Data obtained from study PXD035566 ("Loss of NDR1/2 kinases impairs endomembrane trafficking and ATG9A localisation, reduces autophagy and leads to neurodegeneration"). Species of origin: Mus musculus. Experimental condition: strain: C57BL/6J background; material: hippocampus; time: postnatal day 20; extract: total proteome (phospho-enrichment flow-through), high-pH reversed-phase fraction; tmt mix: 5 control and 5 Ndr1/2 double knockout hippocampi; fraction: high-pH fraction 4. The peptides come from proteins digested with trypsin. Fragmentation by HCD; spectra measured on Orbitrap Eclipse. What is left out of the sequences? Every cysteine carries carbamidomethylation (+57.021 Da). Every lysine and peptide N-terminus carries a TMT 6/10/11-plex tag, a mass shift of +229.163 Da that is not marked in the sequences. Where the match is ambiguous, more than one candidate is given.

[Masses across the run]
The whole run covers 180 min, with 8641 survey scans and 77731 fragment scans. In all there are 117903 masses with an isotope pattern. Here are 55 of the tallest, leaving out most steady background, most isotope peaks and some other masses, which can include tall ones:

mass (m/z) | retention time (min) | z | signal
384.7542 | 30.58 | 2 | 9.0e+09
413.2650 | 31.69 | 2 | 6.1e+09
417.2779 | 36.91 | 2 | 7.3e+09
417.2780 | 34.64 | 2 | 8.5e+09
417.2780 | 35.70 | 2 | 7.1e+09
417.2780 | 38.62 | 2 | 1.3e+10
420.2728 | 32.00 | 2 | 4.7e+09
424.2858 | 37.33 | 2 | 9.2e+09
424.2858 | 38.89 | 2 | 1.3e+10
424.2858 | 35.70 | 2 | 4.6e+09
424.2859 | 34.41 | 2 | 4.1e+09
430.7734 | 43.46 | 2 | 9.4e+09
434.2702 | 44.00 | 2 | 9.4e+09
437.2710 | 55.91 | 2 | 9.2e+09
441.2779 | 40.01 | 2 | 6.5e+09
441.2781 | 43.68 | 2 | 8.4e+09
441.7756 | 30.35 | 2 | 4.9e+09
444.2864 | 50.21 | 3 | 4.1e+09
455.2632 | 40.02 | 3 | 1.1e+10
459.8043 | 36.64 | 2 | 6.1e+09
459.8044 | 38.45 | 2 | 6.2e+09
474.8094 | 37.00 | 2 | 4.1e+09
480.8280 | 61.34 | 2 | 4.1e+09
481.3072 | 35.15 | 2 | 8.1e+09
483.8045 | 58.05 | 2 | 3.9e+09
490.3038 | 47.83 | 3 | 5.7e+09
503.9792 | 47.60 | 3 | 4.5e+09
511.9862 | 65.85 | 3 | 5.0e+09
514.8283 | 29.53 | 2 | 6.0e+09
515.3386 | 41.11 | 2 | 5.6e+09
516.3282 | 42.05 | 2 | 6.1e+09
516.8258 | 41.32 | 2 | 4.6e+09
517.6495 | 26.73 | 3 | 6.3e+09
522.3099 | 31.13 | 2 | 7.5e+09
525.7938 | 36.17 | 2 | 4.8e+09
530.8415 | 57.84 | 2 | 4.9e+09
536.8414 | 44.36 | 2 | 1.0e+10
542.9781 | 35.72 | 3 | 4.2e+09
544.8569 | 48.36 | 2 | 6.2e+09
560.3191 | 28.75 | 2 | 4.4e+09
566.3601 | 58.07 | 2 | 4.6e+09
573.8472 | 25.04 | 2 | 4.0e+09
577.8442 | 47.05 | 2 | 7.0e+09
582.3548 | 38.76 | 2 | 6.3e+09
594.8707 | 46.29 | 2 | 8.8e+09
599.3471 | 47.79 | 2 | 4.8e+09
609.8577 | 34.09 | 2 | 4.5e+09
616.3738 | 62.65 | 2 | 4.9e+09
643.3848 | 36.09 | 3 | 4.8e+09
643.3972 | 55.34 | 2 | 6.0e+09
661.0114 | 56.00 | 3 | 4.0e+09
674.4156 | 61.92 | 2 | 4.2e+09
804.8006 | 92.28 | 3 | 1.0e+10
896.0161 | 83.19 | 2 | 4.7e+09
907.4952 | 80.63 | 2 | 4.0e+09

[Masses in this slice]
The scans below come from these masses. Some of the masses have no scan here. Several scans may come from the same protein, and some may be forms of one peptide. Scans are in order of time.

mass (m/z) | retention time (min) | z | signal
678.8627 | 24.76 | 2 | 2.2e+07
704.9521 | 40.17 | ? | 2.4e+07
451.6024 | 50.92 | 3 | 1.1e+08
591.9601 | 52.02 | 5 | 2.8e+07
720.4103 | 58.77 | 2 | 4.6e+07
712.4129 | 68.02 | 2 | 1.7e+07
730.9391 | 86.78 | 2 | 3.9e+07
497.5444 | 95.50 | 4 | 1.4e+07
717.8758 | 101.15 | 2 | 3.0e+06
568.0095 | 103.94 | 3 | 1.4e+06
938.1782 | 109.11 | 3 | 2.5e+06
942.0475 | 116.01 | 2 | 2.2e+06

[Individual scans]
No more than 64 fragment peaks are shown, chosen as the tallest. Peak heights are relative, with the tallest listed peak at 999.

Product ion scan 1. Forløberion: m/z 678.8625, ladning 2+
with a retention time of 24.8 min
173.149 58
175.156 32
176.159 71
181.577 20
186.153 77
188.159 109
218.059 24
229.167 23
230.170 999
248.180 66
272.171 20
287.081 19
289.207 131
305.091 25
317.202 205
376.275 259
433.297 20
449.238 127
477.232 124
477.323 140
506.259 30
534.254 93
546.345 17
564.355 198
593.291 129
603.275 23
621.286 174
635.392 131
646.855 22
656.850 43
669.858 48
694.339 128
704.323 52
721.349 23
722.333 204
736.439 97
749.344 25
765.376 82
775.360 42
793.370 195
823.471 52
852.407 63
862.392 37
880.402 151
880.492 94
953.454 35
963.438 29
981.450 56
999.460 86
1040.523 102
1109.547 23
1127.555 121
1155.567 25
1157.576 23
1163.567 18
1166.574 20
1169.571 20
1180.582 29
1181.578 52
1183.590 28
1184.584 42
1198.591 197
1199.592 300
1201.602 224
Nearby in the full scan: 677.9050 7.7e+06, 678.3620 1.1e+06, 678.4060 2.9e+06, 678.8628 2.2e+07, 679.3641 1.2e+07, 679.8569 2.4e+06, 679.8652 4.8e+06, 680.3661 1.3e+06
Peak labels:
ion	m/z
internal CG	218.059
cleaved tag	230.170
internal CGS-H2O	287.081
a1	289.207
internal CGS	305.091
b1	317.202
y1	376.275
a2	449.238
b2	477.232
y2	477.323
a3	506.259
b3	534.254
y3-H2O	546.345
y3	564.355
a4	593.291
b4-H2O	603.275
b4	621.286
y4	635.392
precursor-H2O++	669.858
a5	694.339
b5-H2O	704.323
b5	722.333
y5	736.439
a6	765.376
b6-H2O	775.360
b6	793.370
y6	823.471
a7	852.407
b7-H2O	862.392
b7	880.402
y7	880.492
a8	953.454
b8-H2O	963.438
b8	981.450
y8	1040.523
Potential peptides:
- SCGSTASTK (confidence 99%)
Protein: Rho GTPase-activating protein 32 (Arhgap32, Q811P8)

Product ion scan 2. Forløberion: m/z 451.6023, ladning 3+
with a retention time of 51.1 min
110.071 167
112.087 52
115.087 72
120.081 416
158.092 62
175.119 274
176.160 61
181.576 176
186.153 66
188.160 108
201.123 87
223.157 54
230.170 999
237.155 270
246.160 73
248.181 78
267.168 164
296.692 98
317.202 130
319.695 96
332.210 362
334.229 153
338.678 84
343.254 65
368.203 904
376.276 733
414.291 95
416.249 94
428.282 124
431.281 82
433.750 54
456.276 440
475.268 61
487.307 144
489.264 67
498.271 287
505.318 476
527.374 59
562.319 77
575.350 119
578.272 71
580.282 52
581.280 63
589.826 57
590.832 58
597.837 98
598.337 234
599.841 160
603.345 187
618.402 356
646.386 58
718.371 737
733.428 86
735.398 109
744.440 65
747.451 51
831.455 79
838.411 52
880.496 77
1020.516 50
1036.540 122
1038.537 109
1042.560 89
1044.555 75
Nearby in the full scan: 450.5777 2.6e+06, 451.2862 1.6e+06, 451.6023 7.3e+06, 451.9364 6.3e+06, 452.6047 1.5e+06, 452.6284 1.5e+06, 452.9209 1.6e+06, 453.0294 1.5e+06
Peak labels:
ion	m/z
imm R-NH3	112.087
imm F	120.081
cleaved tag	230.170
b2++	237.155
b1	317.202
b4++	368.203
y1	376.276
b2-NH3	456.276
y2-H2O	487.307
b6++	489.264
y2	505.318
b3-NH3	603.345
y3	618.402
b4-NH3	718.371
y4	733.428
b4	735.398
b5-NH3	831.455
y5	880.496
Potential peptides:
- SRFDLEK (confidence 99%)
Protein: Calcium uniporter protein, mitochondrial (Mcu, Q3UMR5)

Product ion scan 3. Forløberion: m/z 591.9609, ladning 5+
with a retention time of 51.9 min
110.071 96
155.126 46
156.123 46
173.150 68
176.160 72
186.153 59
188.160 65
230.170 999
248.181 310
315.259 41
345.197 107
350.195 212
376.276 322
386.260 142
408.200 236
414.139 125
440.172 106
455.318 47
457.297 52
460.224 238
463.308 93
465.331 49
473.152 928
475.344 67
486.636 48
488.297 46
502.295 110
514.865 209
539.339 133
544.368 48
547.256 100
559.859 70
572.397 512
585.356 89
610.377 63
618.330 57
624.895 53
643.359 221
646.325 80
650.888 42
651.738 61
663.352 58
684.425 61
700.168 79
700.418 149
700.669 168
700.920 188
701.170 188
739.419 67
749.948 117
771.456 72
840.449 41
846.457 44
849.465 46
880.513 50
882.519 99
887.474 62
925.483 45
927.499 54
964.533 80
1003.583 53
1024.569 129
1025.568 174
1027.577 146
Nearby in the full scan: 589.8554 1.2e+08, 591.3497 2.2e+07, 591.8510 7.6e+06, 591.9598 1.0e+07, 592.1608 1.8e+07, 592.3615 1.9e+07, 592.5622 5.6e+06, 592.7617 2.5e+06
Peak labels:
ion	m/z
cleaved tag	230.170
b1	345.197
y1	376.276
b2	460.224
y4++	465.331
y2	475.344
b7+++	486.636
b5++	502.295
y5++	514.865
internal SVK	544.368
b3	547.256
y3	572.397
a4	618.330
b11+++	643.359
b4	646.325
y11+++	651.738
y9++	749.948
internal PKPEED	925.483
internal PEEDVK	927.499
b11++	964.533
b5	1003.583
Potential peptides:
- DDSVKPKPEEDVKPVK (confidence 99%)
Protein: BRO1 domain-containing protein BROX (Brox, Q8K2Q7)
Likely co-fragmented peptide: NIQVSHQEFSK (3+), giving b2 457.297, y2 463.308, b3 585.356, y3 610.377, b4 684.425, y4 739.419, b5 771.456

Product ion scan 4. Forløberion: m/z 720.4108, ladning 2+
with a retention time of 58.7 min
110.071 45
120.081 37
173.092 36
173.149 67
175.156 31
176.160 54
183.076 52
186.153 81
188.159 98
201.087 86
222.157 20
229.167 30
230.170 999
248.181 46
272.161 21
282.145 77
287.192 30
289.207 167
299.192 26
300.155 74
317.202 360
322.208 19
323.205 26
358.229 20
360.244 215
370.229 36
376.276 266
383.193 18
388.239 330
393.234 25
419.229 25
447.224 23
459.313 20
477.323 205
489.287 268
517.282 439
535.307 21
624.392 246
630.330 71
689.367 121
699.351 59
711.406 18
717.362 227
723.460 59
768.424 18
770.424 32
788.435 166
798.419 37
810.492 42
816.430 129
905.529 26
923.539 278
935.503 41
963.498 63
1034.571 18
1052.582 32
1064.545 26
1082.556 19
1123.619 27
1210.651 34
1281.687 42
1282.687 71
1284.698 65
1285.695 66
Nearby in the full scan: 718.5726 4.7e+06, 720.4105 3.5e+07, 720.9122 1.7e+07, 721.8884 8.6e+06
Peak labels:
ion	m/z
imm F	120.081
internal AE-CO	173.092
internal AE-H2O	183.076
internal AE	201.087
cleaved tag	230.170
internal P(+15.99)SV-H2O	282.145
a1	289.207
internal P(+15.99)SV	300.155
b1	317.202
a2	360.244
b2-H2O	370.229
y1	376.276
b2	388.239
internal P(+15.99)SVF	447.224
y2-H2O	459.313
y2	477.323
a3	489.287
b3	517.282
y3	624.392
b4	630.330
a5	689.367
b5-H2O	699.351
precursor-H2O++	711.406
b5	717.362
y4	723.460
a6	788.435
b6-H2O	798.419
y5	810.492
b6	816.430
y6-H2O	905.529
y6	923.539
a7	935.503
b7	963.498
y7-H2O	1034.571
y7	1052.582
b8	1064.545
y8	1123.619
Potential peptides:
- SAEP(+15.99)SVFTK (confidence 90%)
Protein: Glutamate receptor 3 (Gria3, Q9Z2W9)

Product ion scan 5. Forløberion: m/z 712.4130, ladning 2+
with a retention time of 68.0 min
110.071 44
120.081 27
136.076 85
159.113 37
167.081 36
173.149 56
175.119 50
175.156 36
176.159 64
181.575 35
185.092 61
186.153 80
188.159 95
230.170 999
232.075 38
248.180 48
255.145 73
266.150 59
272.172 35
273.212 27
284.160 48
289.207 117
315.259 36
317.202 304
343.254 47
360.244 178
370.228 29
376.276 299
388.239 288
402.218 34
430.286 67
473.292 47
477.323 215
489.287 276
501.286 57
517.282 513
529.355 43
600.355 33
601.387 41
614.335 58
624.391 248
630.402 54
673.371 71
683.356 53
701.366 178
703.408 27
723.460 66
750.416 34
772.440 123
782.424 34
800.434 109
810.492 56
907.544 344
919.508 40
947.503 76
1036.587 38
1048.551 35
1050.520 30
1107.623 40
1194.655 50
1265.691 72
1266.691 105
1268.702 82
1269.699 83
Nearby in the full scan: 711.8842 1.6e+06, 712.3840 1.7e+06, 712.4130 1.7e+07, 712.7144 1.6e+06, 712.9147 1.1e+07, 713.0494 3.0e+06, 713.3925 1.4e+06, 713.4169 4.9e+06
Relative to scan 4, this peptide measures about 16.00 Da lighter. The peaks in common include that scan's b1, b2, b3, y1, y2, y3, y4 and y5. Shifted by that mass: scan 4's b4 to 614.335, b5 to 701.366, b6 to 800.434, b7 to 947.503, b8 to 1048.551.
Peak labels:
ion	m/z
imm F	120.081
internal PS-H2O	167.081
internal PS	185.092
cleaved tag	230.170
internal PSV-H2O	266.150
internal PSV	284.160
a1	289.207
b1	317.202
a2	360.244
b2-H2O	370.228
y1	376.276
b2	388.239
y2	477.323
a3	489.287
b3	517.282
b4	614.335
y3	624.391
a5	673.371
b5-H2O	683.356
b5	701.366
precursor-H2O++	703.408
y4	723.460
a6	772.440
b6-H2O	782.424
b6	800.434
y5	810.492
y6	907.544
a7	919.508
b7	947.503
y7	1036.587
b8	1048.551
y8	1107.623
Potential peptides:
- SAEPSVFTK (confidence 99%)
Protein: Glutamate receptor 3 (Gria3, Q9Z2W9)

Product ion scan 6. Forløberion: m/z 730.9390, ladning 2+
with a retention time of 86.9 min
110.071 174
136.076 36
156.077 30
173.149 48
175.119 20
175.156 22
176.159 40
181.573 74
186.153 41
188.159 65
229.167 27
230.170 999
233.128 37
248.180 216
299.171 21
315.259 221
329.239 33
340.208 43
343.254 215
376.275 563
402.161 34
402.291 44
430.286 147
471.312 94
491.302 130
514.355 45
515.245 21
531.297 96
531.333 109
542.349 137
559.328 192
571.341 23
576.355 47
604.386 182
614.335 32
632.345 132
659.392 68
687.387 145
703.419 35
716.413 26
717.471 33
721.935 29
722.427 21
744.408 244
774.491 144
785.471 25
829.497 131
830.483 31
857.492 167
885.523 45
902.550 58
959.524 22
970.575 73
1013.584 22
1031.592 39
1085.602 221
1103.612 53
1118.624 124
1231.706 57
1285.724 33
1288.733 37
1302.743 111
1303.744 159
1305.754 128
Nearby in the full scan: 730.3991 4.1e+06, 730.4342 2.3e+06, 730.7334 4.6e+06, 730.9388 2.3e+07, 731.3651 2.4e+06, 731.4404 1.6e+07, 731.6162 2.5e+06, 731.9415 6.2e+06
Peak labels:
ion	m/z
cleaved tag	230.170
internal QGI	299.171
a1	315.259
b1	343.254
y1	376.275
internal SEQG	402.161
a2	402.291
b2	430.286
y2	491.302
a3	531.333
b3	559.328
y3	604.386
a4	659.392
b4	687.387
a5	716.413
y4	717.471
precursor-H2O++	721.935
precursor-NH3++	722.427
b5	744.408
y5	774.491
a6	829.497
b6	857.492
y6-NH3	885.523
y6	902.550
b7	970.575
y7-H2O	1013.584
y7	1031.592
b8	1085.602
y8	1118.624
Potential peptides:
- LSEQGILDK (confidence 99%)
Protein: Glutamate receptor 3 (Gria3, Q9Z2W9)

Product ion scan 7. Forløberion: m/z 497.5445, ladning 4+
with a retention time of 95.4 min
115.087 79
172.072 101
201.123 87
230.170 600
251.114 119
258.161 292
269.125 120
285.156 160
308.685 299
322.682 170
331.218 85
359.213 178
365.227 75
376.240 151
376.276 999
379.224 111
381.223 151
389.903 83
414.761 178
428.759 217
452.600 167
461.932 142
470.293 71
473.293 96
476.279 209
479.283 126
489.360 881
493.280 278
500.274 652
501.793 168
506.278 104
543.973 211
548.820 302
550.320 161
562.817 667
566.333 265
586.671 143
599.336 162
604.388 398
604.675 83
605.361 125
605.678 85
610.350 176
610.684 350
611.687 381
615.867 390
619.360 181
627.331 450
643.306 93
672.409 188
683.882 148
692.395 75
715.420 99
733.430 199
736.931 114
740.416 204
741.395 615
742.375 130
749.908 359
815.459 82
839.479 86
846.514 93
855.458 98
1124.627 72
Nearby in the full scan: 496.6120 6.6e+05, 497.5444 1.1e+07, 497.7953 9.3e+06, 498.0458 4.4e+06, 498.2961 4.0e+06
Peak labels:
ion	m/z
cleaved tag	230.170
b2++	258.161
b3++	322.682
a1	331.218
b1	359.213
y1	376.276
b4++	379.224
b7+++	381.223
b5++	428.759
b9+++	461.932
y2	489.360
b6++	493.280
b10+++	500.274
b7-NH3++	562.817
y7++	566.333
y3	604.388
y8++	615.867
b8-NH3++	619.360
b3-NH3	627.331
y9++	672.409
b9-NH3++	683.882
b9++	692.395
y4-H2O	715.420
y4	733.430
y10++	736.931
b4-NH3	740.416
b10-NH3++	741.395
b10++	749.908
b5-NH3	839.479
y5	846.514
b7-NH3	1124.627
Potential peptides:
- ERELVERLEDLK (confidence 99%)
Protein: Calcium uniporter protein, mitochondrial (Mcu, Q3UMR5)

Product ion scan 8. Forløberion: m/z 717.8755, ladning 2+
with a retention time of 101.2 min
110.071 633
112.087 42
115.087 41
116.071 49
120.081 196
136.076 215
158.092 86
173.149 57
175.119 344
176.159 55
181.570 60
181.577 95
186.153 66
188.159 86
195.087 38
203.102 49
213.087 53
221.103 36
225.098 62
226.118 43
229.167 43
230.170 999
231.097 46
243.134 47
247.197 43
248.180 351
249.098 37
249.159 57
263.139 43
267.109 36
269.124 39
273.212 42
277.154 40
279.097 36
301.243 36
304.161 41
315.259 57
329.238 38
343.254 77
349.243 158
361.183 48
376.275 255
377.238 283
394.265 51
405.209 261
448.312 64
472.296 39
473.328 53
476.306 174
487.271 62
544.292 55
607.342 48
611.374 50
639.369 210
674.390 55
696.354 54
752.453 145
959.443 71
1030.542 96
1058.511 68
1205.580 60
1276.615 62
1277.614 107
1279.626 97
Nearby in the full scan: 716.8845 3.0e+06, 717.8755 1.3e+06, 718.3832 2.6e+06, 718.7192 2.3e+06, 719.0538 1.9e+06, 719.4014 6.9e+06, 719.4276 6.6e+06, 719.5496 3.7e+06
Peak labels:
ion	m/z
imm R-NH3	112.087
imm F	120.081
imm Y	136.076
y1-NH3	158.092
y1	175.119
cleaved tag	230.170
y2	304.161
a1	349.243
b1	377.238
y3	405.209
a2	448.312
b2	476.306
a3	611.374
b3	639.369
b4	752.453
y7	959.443
b6	1030.542
y8	1058.511
Potential peptides:
- FVYLYDTER (confidence 99%)
Protein: Glutamate receptor 3 (Gria3, Q9Z2W9)

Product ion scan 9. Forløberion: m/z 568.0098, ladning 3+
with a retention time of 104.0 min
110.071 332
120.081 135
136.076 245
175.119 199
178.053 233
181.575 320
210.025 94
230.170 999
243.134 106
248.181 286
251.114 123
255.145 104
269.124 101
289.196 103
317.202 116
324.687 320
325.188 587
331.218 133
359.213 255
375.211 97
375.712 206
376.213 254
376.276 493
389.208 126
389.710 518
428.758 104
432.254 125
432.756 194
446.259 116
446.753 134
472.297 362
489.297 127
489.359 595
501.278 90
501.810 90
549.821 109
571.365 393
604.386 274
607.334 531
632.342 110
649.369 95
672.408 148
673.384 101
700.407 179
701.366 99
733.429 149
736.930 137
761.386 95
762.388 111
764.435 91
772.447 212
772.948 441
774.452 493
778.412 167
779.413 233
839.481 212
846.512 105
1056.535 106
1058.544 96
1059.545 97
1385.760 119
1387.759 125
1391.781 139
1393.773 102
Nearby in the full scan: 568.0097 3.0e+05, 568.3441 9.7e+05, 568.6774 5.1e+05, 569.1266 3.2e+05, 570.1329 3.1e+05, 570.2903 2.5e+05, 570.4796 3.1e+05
Relative to scan 7, this peptide measures about 285.14 Da lighter. Recurring here: that scan's b1, y1, y2, y3, y4, y5 and y9++. Moved by the same mass, divided by the ion's charge: scan 7's b9++ to 549.821 (b7++ here), b10++ to 607.334 (b8++ here).
Peak labels:
ion	m/z
cleaved tag	230.170
a1	331.218
b1	359.213
y1	376.276
b5++	428.758
b2	472.297
y2	489.359
y6++	501.810
b7++	549.821
b3	571.365
y3	604.386
b8++	607.334
y9++	672.408
b4	700.407
y4	733.429
b5-NH3	839.481
y5	846.512
Potential peptides:
- ELVERLEDLK (confidence 99%)
Protein: Calcium uniporter protein, mitochondrial (Mcu, Q3UMR5)

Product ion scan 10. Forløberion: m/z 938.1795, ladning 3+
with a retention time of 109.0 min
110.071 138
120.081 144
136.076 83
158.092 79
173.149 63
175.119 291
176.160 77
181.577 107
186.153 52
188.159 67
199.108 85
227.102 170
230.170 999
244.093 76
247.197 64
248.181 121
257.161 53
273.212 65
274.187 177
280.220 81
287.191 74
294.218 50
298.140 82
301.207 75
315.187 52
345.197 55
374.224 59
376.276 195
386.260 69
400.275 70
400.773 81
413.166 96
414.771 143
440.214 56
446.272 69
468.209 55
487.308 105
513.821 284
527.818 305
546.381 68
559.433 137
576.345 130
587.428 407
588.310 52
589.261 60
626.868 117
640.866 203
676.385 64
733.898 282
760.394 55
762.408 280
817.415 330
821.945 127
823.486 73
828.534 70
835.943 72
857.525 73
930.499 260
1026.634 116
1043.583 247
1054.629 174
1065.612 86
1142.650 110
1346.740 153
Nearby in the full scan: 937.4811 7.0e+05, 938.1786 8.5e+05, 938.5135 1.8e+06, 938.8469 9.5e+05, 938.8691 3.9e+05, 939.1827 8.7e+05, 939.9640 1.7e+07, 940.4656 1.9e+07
Peak labels:
ion	m/z
imm F	120.081
y1-NH3	158.092
y1	175.119
internal PE-CO	199.108
internal PE	227.102
cleaved tag	230.170
internal NE	244.093
y2-NH3	257.161
y2	274.187
b1++	294.218
internal PEA	298.140
b3++	386.260
internal PEAD	413.166
b4++	414.771
internal PSGPE	468.209
b6++	527.818
a1	559.433
b7++	576.345
b1	587.428
y5	588.310
b8++	640.866
b9++	676.385
b10++	733.898
y7	760.394
b11++	762.408
y8	817.415
b4	828.534
b12++	835.943
y9	930.499
a6	1026.634
y10	1043.583
b6	1054.629
y11	1142.650
y13	1346.740
Potential peptides:
- KPSGPEPEADGFVLLGATANEVR (confidence 99%)
Protein: UMAP1-MVP12 associated (UMA) domain containing 1 (Umad1, E0CX23)

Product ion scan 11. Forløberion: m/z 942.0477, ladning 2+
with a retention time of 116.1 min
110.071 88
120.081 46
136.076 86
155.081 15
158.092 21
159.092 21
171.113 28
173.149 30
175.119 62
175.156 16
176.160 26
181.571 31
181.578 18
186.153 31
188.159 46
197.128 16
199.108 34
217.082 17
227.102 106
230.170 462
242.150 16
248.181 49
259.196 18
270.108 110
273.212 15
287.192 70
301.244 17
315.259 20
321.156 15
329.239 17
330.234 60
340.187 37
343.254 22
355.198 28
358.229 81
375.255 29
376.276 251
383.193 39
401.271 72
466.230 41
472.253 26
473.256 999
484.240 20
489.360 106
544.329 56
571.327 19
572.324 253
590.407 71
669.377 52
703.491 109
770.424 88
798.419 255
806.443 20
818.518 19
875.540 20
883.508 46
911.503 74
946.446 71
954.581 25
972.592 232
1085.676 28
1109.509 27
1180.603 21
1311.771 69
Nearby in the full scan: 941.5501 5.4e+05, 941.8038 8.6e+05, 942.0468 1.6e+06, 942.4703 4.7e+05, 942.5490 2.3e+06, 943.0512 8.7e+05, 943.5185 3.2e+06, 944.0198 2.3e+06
Peak labels:
ion	m/z
internal PG	155.081
internal VP	197.128
internal PE-CO	199.108
internal PE	227.102
cleaved tag	230.170
a1	259.196
internal PGD	270.108
b1	287.192
a2	330.234
internal PEI	340.187
b2	358.229
y1	376.276
internal ADVP	383.193
b3	473.256
internal PGDLT	484.240
y2	489.360
a4	544.329
b4	572.324
y3	590.407
b5	669.377
y4	703.491
a6	770.424
b6	798.419
y5	818.518
y6	875.540
a7	883.508
b7	911.503
y7-H2O	954.581
y7	972.592
y8	1085.676
b10	1180.603
y10	1311.771
Potential peptides:
- GADVPEIPGDLTLK (confidence 99%)
Protein: Rho GTPase-activating protein 32 (Arhgap32, Q811P8)

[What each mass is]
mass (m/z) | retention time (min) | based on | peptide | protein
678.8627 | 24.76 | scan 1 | SCGSTASTK | Arhgap32
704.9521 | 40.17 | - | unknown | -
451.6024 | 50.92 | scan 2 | SRFDLEK | Mcu
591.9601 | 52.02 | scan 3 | DDSVKPKPEEDVKPVK | Brox
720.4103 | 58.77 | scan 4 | SAEP(+15.99)SVFTK | Gria3
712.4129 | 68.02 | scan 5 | SAEPSVFTK | Gria3
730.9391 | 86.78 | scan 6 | LSEQGILDK | Gria3
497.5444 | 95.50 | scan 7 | ERELVERLEDLK | Mcu
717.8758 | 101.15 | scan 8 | FVYLYDTER | Gria3
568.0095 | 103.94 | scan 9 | ELVERLEDLK | Mcu
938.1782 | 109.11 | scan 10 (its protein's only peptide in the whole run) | KPSGPEPEADGFVLLGATANEVR | Umad1 (rests on one peptide)
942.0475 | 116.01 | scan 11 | GADVPEIPGDLTLK | Arhgap32

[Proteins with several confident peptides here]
- Scans 1 and 11: 2 peptides of Rho GTPase-activating protein 32 (Arhgap32, Q811P8). These scans cover residues 78-100 of its 2089 residues.
- Scans 2, 7 and 9: 3 peptides of Calcium uniporter protein, mitochondrial (Mcu, Q3UMR5). These scans cover residues 199-210 and 309-315 of its 350 residues.
- Scans 4, 5, 6 and 8: 3 peptides of Glutamate receptor 3 (Gria3, Q9Z2W9). These scans cover residues 155-163, 702-710 and 779-787 of its 888 residues.